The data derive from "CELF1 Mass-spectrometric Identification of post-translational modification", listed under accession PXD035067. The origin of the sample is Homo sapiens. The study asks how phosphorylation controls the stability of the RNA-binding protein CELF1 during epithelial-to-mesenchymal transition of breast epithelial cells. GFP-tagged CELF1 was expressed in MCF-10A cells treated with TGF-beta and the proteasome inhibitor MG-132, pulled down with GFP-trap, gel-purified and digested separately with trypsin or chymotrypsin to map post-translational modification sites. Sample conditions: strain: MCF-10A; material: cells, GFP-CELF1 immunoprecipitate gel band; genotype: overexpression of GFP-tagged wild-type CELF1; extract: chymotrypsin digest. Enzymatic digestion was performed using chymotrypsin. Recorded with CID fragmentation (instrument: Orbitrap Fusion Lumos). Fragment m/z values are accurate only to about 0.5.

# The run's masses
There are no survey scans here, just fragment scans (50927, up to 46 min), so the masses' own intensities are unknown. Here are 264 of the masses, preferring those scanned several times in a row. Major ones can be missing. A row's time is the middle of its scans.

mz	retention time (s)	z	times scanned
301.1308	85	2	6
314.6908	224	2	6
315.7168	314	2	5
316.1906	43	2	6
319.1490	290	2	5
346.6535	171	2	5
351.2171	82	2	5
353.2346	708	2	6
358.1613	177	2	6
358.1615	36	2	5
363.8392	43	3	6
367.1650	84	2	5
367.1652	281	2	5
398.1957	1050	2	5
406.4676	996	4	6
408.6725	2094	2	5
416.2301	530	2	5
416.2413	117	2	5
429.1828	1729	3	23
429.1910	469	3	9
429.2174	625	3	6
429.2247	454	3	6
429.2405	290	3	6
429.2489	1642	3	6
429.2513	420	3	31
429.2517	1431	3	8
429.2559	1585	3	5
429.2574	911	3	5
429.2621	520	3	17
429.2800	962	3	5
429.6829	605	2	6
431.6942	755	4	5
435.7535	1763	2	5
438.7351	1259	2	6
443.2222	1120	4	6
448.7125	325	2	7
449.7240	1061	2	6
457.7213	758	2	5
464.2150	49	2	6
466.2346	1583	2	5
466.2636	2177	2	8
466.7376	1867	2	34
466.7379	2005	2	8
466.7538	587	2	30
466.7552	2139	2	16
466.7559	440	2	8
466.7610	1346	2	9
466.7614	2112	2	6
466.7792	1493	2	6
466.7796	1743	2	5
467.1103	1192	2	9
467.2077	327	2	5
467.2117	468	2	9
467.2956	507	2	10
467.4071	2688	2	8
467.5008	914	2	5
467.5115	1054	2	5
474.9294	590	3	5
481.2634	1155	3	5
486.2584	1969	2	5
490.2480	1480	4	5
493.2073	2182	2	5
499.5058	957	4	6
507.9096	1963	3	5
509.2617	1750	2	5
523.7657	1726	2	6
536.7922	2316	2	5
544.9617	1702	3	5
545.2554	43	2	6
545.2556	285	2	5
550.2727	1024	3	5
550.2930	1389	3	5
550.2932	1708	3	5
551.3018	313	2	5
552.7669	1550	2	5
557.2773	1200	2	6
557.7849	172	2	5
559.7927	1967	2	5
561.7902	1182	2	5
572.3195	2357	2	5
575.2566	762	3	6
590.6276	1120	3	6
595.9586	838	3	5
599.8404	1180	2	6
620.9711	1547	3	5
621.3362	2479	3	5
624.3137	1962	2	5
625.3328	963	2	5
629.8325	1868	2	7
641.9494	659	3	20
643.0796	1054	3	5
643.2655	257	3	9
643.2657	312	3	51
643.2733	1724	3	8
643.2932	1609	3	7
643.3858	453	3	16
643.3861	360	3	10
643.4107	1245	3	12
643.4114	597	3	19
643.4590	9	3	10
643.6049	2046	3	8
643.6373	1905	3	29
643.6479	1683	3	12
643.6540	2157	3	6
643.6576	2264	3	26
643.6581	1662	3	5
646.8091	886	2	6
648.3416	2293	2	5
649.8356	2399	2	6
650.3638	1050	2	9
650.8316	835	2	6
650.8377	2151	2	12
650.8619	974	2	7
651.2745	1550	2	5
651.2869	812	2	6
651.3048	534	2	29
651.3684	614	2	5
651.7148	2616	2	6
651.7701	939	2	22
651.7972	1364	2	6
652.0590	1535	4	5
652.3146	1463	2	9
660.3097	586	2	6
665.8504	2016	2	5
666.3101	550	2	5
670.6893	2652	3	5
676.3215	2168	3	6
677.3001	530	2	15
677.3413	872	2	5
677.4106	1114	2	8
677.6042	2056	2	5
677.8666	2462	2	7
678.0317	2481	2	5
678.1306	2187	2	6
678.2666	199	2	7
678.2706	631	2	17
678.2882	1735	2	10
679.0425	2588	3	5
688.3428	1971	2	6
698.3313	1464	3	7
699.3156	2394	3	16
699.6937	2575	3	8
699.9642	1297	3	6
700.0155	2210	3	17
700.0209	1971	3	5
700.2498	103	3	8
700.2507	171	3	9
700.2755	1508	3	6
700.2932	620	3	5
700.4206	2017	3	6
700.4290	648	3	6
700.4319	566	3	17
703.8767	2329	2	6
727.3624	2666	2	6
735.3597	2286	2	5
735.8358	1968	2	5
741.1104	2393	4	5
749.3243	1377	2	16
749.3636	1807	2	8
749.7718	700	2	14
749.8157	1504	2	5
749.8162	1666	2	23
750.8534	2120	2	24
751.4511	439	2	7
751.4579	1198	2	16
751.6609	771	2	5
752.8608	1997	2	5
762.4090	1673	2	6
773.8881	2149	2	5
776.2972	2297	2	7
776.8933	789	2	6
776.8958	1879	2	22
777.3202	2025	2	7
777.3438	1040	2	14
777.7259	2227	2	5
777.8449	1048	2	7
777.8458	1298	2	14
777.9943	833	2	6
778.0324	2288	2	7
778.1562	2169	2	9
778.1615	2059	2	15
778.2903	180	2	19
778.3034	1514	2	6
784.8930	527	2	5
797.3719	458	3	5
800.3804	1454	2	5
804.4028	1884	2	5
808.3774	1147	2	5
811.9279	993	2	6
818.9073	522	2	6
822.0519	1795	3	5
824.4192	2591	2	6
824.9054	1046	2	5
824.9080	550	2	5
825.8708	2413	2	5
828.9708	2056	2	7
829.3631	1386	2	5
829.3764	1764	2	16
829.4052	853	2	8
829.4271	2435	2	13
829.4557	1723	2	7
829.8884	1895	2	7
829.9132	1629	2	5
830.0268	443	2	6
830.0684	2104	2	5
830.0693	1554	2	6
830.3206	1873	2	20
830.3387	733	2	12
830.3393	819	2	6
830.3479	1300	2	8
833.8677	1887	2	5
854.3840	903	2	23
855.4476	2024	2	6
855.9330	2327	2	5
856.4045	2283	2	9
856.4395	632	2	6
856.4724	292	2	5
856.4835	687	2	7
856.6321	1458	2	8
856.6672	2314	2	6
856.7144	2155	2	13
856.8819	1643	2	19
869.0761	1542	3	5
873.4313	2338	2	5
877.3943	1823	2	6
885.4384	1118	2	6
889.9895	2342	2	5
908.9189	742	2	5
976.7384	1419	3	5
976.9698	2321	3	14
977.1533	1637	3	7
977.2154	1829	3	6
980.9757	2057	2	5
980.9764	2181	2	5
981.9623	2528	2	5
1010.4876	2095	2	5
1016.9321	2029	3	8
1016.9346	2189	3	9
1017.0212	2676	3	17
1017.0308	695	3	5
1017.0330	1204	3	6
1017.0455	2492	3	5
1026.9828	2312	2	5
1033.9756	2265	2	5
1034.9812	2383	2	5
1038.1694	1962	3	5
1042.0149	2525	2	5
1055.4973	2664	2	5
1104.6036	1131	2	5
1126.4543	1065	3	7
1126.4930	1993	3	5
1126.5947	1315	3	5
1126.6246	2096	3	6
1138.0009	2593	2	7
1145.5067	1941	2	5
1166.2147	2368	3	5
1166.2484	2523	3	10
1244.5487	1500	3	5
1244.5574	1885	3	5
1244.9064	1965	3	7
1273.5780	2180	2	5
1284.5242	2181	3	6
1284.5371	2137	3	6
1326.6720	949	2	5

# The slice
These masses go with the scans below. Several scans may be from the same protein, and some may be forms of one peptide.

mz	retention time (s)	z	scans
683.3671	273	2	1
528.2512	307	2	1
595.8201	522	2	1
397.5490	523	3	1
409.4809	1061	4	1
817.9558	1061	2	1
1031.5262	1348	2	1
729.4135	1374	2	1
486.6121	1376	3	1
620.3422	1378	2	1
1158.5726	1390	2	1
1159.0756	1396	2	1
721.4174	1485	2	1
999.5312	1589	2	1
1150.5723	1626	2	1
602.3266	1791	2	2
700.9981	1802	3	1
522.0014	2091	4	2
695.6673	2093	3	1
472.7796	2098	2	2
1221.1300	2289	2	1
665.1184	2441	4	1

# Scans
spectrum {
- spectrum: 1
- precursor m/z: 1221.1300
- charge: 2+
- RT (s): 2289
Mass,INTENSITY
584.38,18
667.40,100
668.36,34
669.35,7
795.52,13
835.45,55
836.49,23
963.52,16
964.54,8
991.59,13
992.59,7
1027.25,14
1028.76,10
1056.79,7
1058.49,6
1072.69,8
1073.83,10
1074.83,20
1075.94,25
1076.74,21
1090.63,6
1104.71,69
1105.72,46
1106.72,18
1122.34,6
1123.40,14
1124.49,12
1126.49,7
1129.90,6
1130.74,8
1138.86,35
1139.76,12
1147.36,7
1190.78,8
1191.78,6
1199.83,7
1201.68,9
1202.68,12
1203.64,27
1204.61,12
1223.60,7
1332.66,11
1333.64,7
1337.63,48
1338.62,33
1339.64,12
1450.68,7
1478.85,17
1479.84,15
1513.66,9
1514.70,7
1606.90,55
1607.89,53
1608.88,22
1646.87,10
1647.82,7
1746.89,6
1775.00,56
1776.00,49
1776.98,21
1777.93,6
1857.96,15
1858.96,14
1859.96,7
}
Best match: ASVRAVPNPVINPYQPAPPSGYF
Confidence: 99%
From: Polyadenylate-binding protein 1 (PABPC1, P11940)
Ion assignments: 584.38 b6; 667.40 y6; 668.36 y6 M+1; 795.52 b8; 835.45 y8; 836.49 y8 M+1; 963.52 y9; 964.54 y9 M+1; 991.59 b10; 992.59 b10 M+1; 1028.76 b20^2; 1104.71 b11; 1105.72 b11 M+1; 1126.49 y10; 1138.86 b22^2; 1190.78 a12; 1201.68 b12-NH3; 1223.60 y11; 1337.63 y12; 1338.62 y12 M+1; 1450.68 y13; 1478.85 b14; 1479.84 b14 M+1; 1606.90 b15; 1607.89 b15 M+1; 1646.87 y15; 1647.82 y15 M+1; 1775.00 b17; 1776.00 b17 M+1; 1857.96 y17; 1858.96 y17 M+1

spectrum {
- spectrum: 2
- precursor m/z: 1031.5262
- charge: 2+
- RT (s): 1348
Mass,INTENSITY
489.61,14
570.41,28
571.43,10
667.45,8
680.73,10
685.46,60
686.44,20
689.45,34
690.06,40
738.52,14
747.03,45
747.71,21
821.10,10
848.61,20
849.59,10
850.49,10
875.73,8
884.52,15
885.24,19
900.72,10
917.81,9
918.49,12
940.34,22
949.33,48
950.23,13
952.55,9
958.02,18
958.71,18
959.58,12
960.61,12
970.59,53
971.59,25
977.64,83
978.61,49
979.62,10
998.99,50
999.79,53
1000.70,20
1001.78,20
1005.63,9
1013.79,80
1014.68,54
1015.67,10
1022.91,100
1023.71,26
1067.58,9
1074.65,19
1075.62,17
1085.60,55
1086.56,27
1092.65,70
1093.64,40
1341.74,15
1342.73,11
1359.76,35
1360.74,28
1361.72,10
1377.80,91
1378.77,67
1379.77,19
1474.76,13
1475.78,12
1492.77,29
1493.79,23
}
Best match: VKNLDDGIDDERLRKEF
Confidence: 99%
From: Polyadenylate-binding protein 1 (PABPC1, P11940)
Ion assignments: 570.41 b5; 571.43 b5 M+1; 667.45 b6-H2O; 685.46 b6; 686.44 b6 M+1; 689.45 y11^2; 747.03 y12^2; 848.61 y6; 849.59 y6 M+1; 884.52 b15^2; 949.33 b16^2; 952.55 b9-H2O; 960.61 y7-NH3; 970.59 b9; 971.59 b9 M+1; 977.64 y7; 978.61 y7 M+1; 1022.91 p-H2O^2; 1067.58 b10-H2O; 1074.65 y8-H2O; 1085.60 b10; 1086.56 b10 M+1; 1092.65 y8; 1093.64 y8 M+1; 1377.80 y11; 1378.77 y11 M+1; 1474.76 y12-H2O; 1492.77 y12; 1493.79 y12 M+1

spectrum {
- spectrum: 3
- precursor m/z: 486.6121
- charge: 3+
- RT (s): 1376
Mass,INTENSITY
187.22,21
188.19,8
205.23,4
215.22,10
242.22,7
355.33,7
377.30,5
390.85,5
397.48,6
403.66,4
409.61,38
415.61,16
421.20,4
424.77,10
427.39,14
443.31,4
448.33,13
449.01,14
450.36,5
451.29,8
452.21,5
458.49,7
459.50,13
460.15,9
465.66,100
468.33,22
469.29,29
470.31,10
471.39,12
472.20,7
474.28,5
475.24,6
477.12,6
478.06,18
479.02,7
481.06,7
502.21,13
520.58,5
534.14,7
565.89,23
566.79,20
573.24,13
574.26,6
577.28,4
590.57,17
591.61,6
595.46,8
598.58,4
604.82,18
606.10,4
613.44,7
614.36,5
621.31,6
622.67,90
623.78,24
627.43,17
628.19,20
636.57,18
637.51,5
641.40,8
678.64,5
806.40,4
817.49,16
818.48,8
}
Best match: DVIKGKPVRIM[+15.9949]W
Confidence: 99%
From: Polyadenylate-binding protein 1 (PABPC1, P11940) (or a close relative)
Ion assignments: 187.22 a2 or y1-H2O; 205.23 y1; 215.22 b2; 409.61 y6^2; 502.21 y8^2; 565.89 y9^2; 621.31 y4; 622.67 y10^2; 627.43 b11^2; 641.40 b6; 817.49 y6; 818.48 y6 M+1

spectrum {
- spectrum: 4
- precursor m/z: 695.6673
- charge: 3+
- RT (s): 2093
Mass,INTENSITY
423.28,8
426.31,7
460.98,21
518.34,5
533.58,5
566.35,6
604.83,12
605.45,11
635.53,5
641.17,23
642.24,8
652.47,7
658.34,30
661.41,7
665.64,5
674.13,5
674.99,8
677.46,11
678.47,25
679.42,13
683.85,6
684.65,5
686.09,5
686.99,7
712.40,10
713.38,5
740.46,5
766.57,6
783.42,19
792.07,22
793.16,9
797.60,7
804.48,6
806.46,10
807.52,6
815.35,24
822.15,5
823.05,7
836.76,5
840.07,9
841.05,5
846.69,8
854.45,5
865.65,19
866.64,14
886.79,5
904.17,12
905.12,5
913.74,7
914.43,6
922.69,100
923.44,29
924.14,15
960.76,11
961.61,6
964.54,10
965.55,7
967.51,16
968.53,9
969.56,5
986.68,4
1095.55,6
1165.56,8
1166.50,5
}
Best match: IKNFGEDMDDERLKDLF
Confidence: 99%
From: Polyadenylate-binding protein 1 (PABPC1, P11940) (or a close relative)
Ion assignments: 460.98 y7^2; 518.34 y8^2; 635.53 y5; 658.34 y16^3; 792.07 y13^2; 804.48 b7; 846.69 b14^2; 865.65 y14^2; 904.17 b15^2; 922.69 y15^2; 960.76 b16^2; 986.68 y16^2; 1165.56 b10; 1166.50 b10 M+1

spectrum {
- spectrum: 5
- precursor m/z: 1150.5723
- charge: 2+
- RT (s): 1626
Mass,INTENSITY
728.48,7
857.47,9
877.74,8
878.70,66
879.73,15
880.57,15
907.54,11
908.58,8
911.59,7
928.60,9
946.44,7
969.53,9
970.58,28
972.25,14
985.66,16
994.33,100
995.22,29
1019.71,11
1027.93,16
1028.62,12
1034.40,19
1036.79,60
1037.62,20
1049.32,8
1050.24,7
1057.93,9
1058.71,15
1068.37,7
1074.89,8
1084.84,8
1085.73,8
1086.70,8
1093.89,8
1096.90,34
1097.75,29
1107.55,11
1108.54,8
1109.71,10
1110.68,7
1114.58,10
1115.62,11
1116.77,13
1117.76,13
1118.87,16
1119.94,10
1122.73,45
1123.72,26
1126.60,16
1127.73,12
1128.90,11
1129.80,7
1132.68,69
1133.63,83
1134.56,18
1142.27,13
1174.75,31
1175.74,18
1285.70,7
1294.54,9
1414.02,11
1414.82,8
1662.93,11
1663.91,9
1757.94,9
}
Best match: NAQPQVTMQQPAVHVQGQEPL
Confidence: 99%
From: Polyadenylate-binding protein 1 (PABPC1, P11940)
Ion assignments: 907.54 y8; 908.58 y8 M+1; 970.58 a9; 994.33 y18^2; 1036.79 b19^2; 1093.89 y20^2; 1126.60 b10; 1127.73 b10 M+1; 1174.75 y11; 1175.74 y11 M+1; 1285.70 y12-NH3; 1294.54 b12; 1662.93 y15; 1663.91 y15 M+1; 1757.94 b16

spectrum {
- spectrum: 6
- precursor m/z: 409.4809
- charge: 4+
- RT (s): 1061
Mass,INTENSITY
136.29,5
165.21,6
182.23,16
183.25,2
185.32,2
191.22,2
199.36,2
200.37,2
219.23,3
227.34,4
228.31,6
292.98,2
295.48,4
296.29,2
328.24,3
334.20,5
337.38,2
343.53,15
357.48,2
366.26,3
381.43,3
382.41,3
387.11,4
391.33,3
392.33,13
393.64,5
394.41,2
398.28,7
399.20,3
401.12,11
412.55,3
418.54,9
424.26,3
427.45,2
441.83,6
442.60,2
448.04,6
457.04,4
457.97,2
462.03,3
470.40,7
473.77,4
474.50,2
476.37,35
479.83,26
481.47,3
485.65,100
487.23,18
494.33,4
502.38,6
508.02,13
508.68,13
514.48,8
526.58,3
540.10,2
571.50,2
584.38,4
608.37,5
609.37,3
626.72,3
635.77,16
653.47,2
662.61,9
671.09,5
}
Best match: IKNLDKSIDNKALY
Confidence: 99%
From: Polyadenylate-binding protein 1 (PABPC1, P11940) (or a close relative)
Ion assignments: 182.23 y1; 328.24 a3; 343.53 b9^3; 366.26 y3; 418.54 y7^2 or b11-NH3^3; 476.37 y4-H2O; 485.65 b13^3; 494.33 y4; 508.02 y13^3; 514.48 b9^2; 584.38 b5; 608.37 y5; 609.37 y5 M+1; 635.77 b11^2

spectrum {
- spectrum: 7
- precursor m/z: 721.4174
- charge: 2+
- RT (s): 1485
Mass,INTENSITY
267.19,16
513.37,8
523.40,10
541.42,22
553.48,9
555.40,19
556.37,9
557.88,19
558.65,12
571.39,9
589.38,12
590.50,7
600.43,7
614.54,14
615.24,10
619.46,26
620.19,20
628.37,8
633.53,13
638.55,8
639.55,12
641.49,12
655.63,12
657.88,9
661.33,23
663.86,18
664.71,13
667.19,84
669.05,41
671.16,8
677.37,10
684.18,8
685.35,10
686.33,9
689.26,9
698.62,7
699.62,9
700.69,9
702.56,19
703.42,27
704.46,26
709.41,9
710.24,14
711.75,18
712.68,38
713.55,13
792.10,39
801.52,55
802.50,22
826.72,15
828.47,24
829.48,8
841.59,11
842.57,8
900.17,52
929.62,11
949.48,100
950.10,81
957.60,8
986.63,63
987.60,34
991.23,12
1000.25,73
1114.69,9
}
Compared with scan 3, this peptide measures about 15.99 Da lighter. Recurring here: scan 3's b6. Moved by the same mass, divided by the ion's charge: that scan's y6 to 801.52, y9^2 to 557.88, y10^2 to 614.54.
Best match: DVIKGKPVRIMW
Confidence: 99%
From: Polyadenylate-binding protein 1 (PABPC1, P11940) (or a close relative)
Ion assignments: 513.37 b5; 557.88 y9^2; 614.54 y10^2; 641.49 b6; 712.68 p-H2O^2; 801.52 y6; 802.50 y6 M+1; 929.62 y7; 986.63 y8; 987.60 y8 M+1; 1114.69 y9

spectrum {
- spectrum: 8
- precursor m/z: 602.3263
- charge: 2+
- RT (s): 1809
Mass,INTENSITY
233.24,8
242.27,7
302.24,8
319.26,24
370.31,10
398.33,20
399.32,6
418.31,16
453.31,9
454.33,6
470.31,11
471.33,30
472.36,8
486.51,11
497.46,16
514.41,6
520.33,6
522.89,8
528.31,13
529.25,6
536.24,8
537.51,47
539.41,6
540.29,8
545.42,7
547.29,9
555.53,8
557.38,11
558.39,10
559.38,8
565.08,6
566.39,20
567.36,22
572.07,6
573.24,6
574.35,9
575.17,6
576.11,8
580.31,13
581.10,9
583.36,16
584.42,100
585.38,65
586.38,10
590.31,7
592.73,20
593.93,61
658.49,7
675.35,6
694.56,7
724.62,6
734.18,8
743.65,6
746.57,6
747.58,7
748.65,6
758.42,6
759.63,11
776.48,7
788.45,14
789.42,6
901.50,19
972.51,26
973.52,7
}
Best match: unassigned

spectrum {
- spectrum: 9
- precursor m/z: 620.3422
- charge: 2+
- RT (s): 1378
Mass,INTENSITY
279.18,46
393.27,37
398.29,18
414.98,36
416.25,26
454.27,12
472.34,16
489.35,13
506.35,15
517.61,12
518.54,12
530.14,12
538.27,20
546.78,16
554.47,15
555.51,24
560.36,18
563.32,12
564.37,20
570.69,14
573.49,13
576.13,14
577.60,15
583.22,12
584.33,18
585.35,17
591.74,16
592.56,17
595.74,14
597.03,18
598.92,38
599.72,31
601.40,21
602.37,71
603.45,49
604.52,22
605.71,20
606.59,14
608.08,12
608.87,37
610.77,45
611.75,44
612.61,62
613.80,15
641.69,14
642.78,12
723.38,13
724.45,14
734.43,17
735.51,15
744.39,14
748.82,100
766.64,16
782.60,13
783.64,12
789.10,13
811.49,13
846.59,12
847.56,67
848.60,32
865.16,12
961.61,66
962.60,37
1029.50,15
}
Best match: RAVPNPVINPY
Confidence: 99%
From: Polyadenylate-binding protein 1 (PABPC1, P11940)
Ion assignments: 279.18 y2; 393.27 y3; 506.35 y4; 538.27 b5; 734.43 b7; 847.56 b8; 848.60 b8 M+1; 961.61 b9; 962.60 b9 M+1

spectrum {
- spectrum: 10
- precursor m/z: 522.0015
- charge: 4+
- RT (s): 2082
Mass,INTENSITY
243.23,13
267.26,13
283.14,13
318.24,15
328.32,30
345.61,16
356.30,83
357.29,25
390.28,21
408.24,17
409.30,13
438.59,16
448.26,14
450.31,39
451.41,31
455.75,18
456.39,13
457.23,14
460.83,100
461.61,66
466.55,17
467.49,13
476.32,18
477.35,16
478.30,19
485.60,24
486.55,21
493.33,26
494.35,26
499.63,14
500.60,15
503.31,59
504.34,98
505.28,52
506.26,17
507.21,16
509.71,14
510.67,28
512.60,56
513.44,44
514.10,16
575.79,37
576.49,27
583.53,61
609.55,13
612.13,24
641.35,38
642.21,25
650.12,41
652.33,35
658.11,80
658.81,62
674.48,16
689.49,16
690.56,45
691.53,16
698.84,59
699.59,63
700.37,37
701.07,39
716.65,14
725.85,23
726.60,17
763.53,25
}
Best match: IKNFGEDMDDERLKDLF
Confidence: 99%
From: Polyadenylate-binding protein 1 (PABPC1, P11940) (or a close relative)
Ion assignments: 328.32 a3; 356.30 b3; 357.29 b3 M+1; 503.31 b4; 575.79 y9^2; 583.53 b10^2; 641.35 y10^2; 658.11 y16^3; 689.49 b6; 698.84 y11^2; 725.85 b12^2; 763.53 y12^2

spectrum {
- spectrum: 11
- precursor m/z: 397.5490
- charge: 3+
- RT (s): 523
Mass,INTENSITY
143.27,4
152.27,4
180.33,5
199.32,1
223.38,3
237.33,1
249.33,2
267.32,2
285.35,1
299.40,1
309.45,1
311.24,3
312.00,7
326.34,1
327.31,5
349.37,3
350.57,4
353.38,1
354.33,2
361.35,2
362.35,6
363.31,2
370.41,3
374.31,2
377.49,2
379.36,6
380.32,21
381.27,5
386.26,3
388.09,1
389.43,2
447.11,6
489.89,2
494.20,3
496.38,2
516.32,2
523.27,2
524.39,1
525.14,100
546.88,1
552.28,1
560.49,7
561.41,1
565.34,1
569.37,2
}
Best match: AAGVRNPQQHL
Confidence: 99%
From: Polyadenylate-binding protein 1 (PABPC1, P11940)
Ion assignments: 143.27 b2; 380.32 y3-NH3; 381.27 y3-NH3 M+1; 496.38 y8^2; 525.14 y4 or y9^2; 560.49 y10^2

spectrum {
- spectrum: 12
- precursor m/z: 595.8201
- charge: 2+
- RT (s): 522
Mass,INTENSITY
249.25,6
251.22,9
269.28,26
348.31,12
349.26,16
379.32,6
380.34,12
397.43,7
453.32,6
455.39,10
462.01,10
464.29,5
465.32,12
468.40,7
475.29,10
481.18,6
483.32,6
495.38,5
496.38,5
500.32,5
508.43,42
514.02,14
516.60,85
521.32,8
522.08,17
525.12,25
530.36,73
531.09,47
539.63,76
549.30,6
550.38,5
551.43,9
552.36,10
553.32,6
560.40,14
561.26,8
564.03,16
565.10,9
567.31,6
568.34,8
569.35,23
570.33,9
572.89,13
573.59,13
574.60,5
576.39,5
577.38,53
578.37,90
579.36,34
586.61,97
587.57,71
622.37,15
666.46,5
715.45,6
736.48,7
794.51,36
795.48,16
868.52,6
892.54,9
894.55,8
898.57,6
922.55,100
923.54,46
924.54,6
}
Best match: AAGVRNPQQHL
Confidence: 99%
From: Polyadenylate-binding protein 1 (PABPC1, P11940)
Ion assignments: 251.22 y2-H2O; 269.28 y2; 379.32 y3-H2O; 380.34 y3-NH3; 455.39 b5; 462.01 b9^2; 496.38 y8^2; 525.12 y9^2 or y4; 530.36 b10^2; 551.43 b6-H2O; 552.36 b6-NH3; 560.40 y10^2; 569.35 b6; 570.33 b6 M+1; 586.61 p-H2O^2; 622.37 y5; 666.46 b7; 736.48 y6; 794.51 b8; 795.48 b8 M+1; 892.54 y7; 894.55 a9; 922.55 b9; 923.54 b9 M+1

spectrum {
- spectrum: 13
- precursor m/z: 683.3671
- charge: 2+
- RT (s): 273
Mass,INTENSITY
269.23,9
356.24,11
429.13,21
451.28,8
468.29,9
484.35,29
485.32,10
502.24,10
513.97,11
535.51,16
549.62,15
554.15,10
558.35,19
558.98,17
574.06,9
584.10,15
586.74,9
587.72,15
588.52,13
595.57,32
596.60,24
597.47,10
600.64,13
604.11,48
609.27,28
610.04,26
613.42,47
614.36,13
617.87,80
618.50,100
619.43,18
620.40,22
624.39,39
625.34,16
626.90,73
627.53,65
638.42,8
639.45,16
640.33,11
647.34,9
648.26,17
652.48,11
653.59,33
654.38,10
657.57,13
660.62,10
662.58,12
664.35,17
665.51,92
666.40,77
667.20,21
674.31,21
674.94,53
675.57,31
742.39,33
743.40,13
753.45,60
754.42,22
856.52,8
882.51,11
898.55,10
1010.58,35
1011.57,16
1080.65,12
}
Best match: AQRKEERQAHL
Confidence: 99%
From: Polyadenylate-binding protein 1 (PABPC1, P11940)
Ion assignments: 269.23 y2; 356.24 b3; 451.28 y4-NH3; 468.29 y4; 484.35 b4; 485.32 b4 M+1; 584.10 y9^2; 613.42 b5; 614.36 b5 M+1; 617.87 b10^2; 624.39 y5; 625.34 y5 M+1; 674.31 p-H2O^2; 742.39 b6; 743.40 b6 M+1; 753.45 y6; 754.42 y6 M+1; 882.51 y7; 898.55 b7; 1010.58 y8; 1011.57 y8 M+1; 1080.65 b9-NH3

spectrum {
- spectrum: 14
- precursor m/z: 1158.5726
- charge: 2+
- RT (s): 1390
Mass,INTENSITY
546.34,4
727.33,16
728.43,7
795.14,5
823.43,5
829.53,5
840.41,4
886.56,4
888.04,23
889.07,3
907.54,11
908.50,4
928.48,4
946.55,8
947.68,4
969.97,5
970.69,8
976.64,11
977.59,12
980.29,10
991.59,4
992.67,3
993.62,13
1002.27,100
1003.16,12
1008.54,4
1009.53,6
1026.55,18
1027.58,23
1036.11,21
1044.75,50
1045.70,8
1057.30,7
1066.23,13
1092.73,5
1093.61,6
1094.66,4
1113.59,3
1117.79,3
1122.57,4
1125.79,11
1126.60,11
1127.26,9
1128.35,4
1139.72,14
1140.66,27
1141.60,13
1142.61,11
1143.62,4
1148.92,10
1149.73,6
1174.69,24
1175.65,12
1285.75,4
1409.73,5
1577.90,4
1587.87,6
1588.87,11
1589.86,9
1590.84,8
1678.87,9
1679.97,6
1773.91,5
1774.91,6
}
Relative to scan 5, this peptide measures about 16.00 Da heavier. Shared peaks include that scan's y8 and y11. Moved by the same mass, divided by the ion's charge: scan 5's b16 to 1773.91, b19^2 to 1044.75, y15 to 1678.87, y18^2 to 1002.27.
Best match: NAQPQVTM[+15.9949]QQPAVHVQGQEPL
Confidence: 99%
From: Polyadenylate-binding protein 1 (PABPC1, P11940)
Ion assignments: 886.56 b8; 907.54 y8; 908.50 y8 M+1; 980.29 b18^2; 1002.27 y18^2; 1044.75 b19^2; 1066.23 y19^2; 1174.69 y11; 1175.65 y11 M+1; 1285.75 y12-NH3; 1409.73 b13; 1577.90 y14; 1678.87 y15; 1679.97 y15 M+1; 1773.91 b16; 1774.91 b16 M+1

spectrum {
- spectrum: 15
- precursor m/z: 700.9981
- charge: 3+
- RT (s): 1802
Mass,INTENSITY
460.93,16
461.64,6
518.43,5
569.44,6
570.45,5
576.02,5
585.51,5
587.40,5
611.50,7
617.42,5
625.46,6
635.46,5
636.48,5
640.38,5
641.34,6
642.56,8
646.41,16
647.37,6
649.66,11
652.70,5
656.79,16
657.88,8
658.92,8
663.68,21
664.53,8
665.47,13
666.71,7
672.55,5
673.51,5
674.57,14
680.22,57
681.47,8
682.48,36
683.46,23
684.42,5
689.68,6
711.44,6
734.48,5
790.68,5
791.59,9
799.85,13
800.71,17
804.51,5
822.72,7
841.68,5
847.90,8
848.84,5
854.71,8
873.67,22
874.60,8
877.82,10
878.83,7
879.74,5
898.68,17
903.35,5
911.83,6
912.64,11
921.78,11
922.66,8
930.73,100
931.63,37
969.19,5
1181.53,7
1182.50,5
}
Compared with scan 4, this peptide measures about 15.99 Da heavier. Shared peaks include scan 4's b7, y5, y7^2 and y8^2. Shifted by that mass, divided by the ion's charge: that scan's b10 to 1181.53, y13^2 to 799.85, y14^2 to 873.67, y15^2 to 930.73, y16^3 to 663.68.
Best match: IKNFGEDM[+15.9949]DDERLKDLF
Confidence: 99%
From: Polyadenylate-binding protein 1 (PABPC1, P11940) (or a close relative)
Ion assignments: 460.93 y7^2; 518.43 y8^2; 576.02 y9^2; 617.42 y5-H2O; 635.46 y5; 649.66 y10^2; 663.68 y16^3; 791.59 y6; 799.85 y13^2; 804.51 b7; 873.67 y14^2; 930.73 y15^2; 1181.53 b10; 1182.50 b10 M+1

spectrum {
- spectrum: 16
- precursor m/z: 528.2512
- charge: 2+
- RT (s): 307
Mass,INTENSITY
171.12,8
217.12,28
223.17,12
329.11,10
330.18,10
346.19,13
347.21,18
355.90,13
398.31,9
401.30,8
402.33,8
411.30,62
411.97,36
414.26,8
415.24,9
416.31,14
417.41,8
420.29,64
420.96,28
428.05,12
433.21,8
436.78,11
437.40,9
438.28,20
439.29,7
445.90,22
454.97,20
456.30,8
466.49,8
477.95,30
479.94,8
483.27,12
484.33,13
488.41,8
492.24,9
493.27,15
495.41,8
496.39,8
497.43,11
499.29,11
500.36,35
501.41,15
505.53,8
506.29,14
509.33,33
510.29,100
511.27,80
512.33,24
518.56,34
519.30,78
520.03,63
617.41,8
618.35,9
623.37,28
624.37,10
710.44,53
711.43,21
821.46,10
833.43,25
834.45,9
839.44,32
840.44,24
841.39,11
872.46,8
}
Best match: TDESGKSKGF
Confidence: 99%
From: Polyadenylate-binding protein 1 (PABPC1, P11940) (or a close relative)
Ion assignments: 217.12 b2; 223.17 y2; 346.19 b3; 355.90 y7^2; 415.24 b4-H2O; 420.29 y8^2 or y4-H2O; 433.21 b4; 438.28 y4; 439.29 y4 M+1; 477.95 y9^2; 519.30 p-H2O^2; 618.35 b6; 623.37 y6; 624.37 y6 M+1; 710.44 y7; 711.43 y7 M+1; 821.46 y8-H2O; 833.43 b8; 834.45 b8 M+1; 839.44 y8; 872.46 b9-H2O

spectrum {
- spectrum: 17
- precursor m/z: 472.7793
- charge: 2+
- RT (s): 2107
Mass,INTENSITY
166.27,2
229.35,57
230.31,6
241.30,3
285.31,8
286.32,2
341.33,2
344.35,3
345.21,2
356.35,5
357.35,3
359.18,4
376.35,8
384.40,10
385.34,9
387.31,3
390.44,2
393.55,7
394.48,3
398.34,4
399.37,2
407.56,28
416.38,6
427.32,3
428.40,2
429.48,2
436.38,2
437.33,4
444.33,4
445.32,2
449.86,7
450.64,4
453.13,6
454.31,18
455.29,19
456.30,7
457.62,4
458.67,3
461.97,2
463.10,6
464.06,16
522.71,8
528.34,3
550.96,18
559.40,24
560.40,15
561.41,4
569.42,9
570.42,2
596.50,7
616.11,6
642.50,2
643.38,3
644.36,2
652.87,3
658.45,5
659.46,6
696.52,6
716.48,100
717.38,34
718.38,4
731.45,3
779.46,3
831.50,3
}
Best match: LGERLFPL
Confidence: 98%
From: Polyadenylate-binding protein 1 (PABPC1, P11940) (or a close relative)
Ion assignments: 229.35 y2; 376.35 y3; 407.56 b7^2 or y7-H2O^2; 464.06 p-H2O^2; 569.42 b5; 570.42 b5 M+1; 716.48 b6; 717.38 b6 M+1; 831.50 y7

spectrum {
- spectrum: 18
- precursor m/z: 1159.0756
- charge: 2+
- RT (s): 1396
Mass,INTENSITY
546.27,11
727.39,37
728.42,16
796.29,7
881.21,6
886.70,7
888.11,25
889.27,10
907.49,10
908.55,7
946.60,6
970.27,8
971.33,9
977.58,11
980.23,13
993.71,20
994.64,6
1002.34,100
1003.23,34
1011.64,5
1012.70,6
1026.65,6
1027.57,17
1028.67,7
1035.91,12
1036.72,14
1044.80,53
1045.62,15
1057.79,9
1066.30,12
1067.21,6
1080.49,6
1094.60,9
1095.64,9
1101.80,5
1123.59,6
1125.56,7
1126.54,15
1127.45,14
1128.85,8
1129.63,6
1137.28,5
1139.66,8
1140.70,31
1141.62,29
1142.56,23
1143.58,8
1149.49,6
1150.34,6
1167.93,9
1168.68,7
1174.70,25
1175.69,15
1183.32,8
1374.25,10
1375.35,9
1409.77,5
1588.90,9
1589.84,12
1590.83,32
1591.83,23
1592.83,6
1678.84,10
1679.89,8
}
Best match: NAQPQVTM[+15.9949]QQPAVHVQGQEPL isolated at M+1
Confidence: 90%
From: Polyadenylate-binding protein 1 (PABPC1, P11940)
Ion assignments: 907.49 y8; 908.55 y8 M+1; 980.23 b18^2; 1002.34 y18^2; 1044.80 b19^2; 1066.30 y19^2; 1101.80 y20^2; 1125.56 b10-NH3; 1149.49 p-H2O^2; 1174.70 y11; 1175.69 y11 M+1; 1409.77 b13; 1678.84 y15; 1679.89 y15 M+1

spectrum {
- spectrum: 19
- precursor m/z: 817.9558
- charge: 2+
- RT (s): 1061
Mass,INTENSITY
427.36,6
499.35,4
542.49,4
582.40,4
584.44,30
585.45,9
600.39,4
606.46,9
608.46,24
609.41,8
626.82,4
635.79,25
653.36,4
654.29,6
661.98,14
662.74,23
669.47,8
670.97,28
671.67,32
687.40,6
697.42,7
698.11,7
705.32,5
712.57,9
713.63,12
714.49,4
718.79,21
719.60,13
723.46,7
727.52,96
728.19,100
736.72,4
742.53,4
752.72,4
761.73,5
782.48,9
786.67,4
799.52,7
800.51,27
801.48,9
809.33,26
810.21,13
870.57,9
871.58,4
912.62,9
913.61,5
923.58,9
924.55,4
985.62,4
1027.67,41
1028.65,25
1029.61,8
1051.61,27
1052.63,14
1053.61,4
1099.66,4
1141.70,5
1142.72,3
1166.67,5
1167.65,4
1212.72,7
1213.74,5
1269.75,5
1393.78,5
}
Best match: IKNLDKSIDNKALY
Confidence: 99%
From: Polyadenylate-binding protein 1 (PABPC1, P11940) (or a close relative)
Ion assignments: 584.44 b5; 585.45 b5 M+1; 608.46 y5; 609.41 y5 M+1; 670.97 b12^2; 697.42 y12^2; 712.57 b6; 723.46 y6; 727.52 b13^2; 782.48 b7-NH3; 799.52 b7; 809.33 p-H2O^2; 912.62 b8; 913.61 b8 M+1; 923.58 y8; 924.55 y8 M+1; 1027.67 b9; 1028.65 b9 M+1; 1051.61 y9; 1052.63 y9 M+1; 1141.70 b10; 1142.72 b10 M+1; 1166.67 y10; 1167.65 y10 M+1; 1269.75 b11; 1393.78 y12

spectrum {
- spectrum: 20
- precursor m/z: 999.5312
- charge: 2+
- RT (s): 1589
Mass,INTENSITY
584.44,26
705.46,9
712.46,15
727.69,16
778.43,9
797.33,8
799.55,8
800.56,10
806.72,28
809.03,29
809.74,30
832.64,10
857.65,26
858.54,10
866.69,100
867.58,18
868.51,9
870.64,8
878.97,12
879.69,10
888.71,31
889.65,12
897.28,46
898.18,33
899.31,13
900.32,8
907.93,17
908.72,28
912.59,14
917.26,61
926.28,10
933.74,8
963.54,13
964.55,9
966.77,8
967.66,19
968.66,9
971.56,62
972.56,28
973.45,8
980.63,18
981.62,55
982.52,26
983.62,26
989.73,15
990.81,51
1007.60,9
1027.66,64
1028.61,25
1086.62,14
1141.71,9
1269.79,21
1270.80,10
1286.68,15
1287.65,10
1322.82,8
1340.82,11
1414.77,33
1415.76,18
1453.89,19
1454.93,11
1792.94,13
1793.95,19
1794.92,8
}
Compared with scan 19, the neutral mass is about 363.15 Da heavier. Recurring here: that scan's b5, b6, b7, b8, b9, b10, b11 and b13^2. Shifted by that mass, divided by the ion's charge: scan 19's y5 to 971.56 (y8 here), y6 to 1086.62 (y9 here), y8 to 1286.68 (y11 here), y9 to 1414.77 (y12 here), y12^2 to 878.97 (y15^2 here).
Best match: IKNLDKSIDNKALYDTF
Confidence: 90%
From: Polyadenylate-binding protein 1 (PABPC1, P11940) (or a close relative)
Ion assignments: 584.44 b5; 712.46 b6; 727.69 b13^2; 799.55 b7; 809.03 b14^2; 866.69 b15^2; 878.97 y15^2; 912.59 b8; 917.26 b16^2; 971.56 y8; 972.56 y8 M+1; 990.81 p-H2O^2; 1027.66 b9; 1028.61 b9 M+1; 1086.62 y9; 1141.71 b10; 1269.79 b11; 1270.80 b11 M+1; 1286.68 y11; 1287.65 y11 M+1; 1322.82 b12-H2O; 1340.82 b12; 1414.77 y12; 1415.76 y12 M+1; 1453.89 b13; 1454.93 b13 M+1

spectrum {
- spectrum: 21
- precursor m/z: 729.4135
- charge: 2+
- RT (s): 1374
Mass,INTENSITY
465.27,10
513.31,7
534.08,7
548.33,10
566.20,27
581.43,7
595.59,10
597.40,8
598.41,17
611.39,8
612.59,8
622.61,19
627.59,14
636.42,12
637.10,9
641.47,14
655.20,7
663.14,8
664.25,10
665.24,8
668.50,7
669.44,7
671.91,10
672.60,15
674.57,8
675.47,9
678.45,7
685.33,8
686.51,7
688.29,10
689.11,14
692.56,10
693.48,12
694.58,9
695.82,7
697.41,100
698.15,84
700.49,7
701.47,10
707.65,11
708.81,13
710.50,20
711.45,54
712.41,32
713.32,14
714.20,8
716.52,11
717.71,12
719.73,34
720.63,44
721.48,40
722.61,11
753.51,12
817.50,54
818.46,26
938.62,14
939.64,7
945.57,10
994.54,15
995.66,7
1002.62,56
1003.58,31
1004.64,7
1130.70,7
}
The same neutral mass as scan 3, in a different charge state and at about the same time. Shared peaks include that scan's b6, y6 and y10^2.
Best match: DVIKGKPVRIM[+15.9949]W
Confidence: 99%
From: Polyadenylate-binding protein 1 (PABPC1, P11940) (or a close relative)
Ion assignments: 465.27 y3; 513.31 b5; 622.61 y10^2; 641.47 b6; 720.63 p-H2O^2; 817.50 y6; 818.46 y6 M+1; 945.57 y7; 1002.62 y8; 1003.58 y8 M+1; 1130.70 y9

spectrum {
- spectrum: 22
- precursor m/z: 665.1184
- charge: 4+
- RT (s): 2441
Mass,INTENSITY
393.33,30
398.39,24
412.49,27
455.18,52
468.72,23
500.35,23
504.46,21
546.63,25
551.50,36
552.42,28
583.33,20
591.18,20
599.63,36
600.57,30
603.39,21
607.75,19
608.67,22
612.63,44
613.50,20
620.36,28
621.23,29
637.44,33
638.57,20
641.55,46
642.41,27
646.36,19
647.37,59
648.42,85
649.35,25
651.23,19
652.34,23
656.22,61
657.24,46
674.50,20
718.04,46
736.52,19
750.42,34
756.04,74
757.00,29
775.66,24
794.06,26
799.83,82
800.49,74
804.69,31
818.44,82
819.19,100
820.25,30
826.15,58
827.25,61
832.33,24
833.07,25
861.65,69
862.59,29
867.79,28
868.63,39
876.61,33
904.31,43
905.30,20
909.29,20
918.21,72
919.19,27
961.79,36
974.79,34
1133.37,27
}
Best match: RSGKAPILIATDVASRGLDVEDVKF
Confidence: 99%
From: Probable ATP-dependent RNA helicase DDX17 (DDX17, Q92841)
Ion assignments: 393.33 y3; 412.49 b8^2; 468.72 b9^2; 500.35 b5; 504.46 b10^2; 603.39 b12-H2O^2 or b18^3; 612.63 b12^2 or y17^3; 620.36 y5-NH3; 637.44 y5; 641.55 b19^3; 718.04 y13^2; 736.52 y6; 756.04 b22^3; 775.66 y14^2; 819.19 b16^2; 826.15 y15^2; 861.65 y16^2; 904.31 b18^2; 918.21 y17^2; 961.79 b19^2; 974.79 y18^2; 1133.37 b22^2

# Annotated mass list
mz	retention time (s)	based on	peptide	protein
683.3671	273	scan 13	AQRKEERQAHL	PABPC1
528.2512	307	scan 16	TDESGKSKGF	PABPC1 (or a close relative)
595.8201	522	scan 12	AAGVRNPQQHL	PABPC1
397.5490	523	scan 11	AAGVRNPQQHL	PABPC1
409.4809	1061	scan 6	IKNLDKSIDNKALY	PABPC1 (or a close relative)
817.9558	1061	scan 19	IKNLDKSIDNKALY	PABPC1 (or a close relative)
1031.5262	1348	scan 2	VKNLDDGIDDERLRKEF	PABPC1
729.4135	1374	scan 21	DVIKGKPVRIM[+15.9949]W	PABPC1 (or a close relative)
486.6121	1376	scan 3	DVIKGKPVRIM[+15.9949]W	PABPC1 (or a close relative)
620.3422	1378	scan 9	RAVPNPVINPY	PABPC1
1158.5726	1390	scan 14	NAQPQVTM[+15.9949]QQPAVHVQGQEPL	PABPC1
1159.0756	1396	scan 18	NAQPQVTM[+15.9949]QQPAVHVQGQEPL isolated at M+1	PABPC1
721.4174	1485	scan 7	DVIKGKPVRIMW	PABPC1 (or a close relative)
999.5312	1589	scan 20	IKNLDKSIDNKALYDTF	PABPC1 (or a close relative)
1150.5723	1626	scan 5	NAQPQVTMQQPAVHVQGQEPL	PABPC1
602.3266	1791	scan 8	unlabelled	-
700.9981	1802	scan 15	IKNFGEDM[+15.9949]DDERLKDLF	PABPC1 (or a close relative)
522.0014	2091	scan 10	IKNFGEDMDDERLKDLF	PABPC1 (or a close relative)
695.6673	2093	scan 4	IKNFGEDMDDERLKDLF	PABPC1 (or a close relative)
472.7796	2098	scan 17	LGERLFPL	PABPC1 (or a close relative)
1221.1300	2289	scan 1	ASVRAVPNPVINPYQPAPPSGYF	PABPC1
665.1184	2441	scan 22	RSGKAPILIATDVASRGLDVEDVKF	DDX17

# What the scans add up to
- Scans 1, 2, 3, 4, 5, 6, 7, 9, 10, 11, 12, 13, 14, 15, 16, 17, 18, 19, 20 and 21: 12 peptides of Polyadenylate-binding protein 1 (PABPC1, P11940). These scans cover residues 75-86, 103-119, 195-211, 224-233, 298-314, 368-378, 387-409, 514-545 and 562-569 of its 636 residues. 6 of the peptides could also come from a close relative.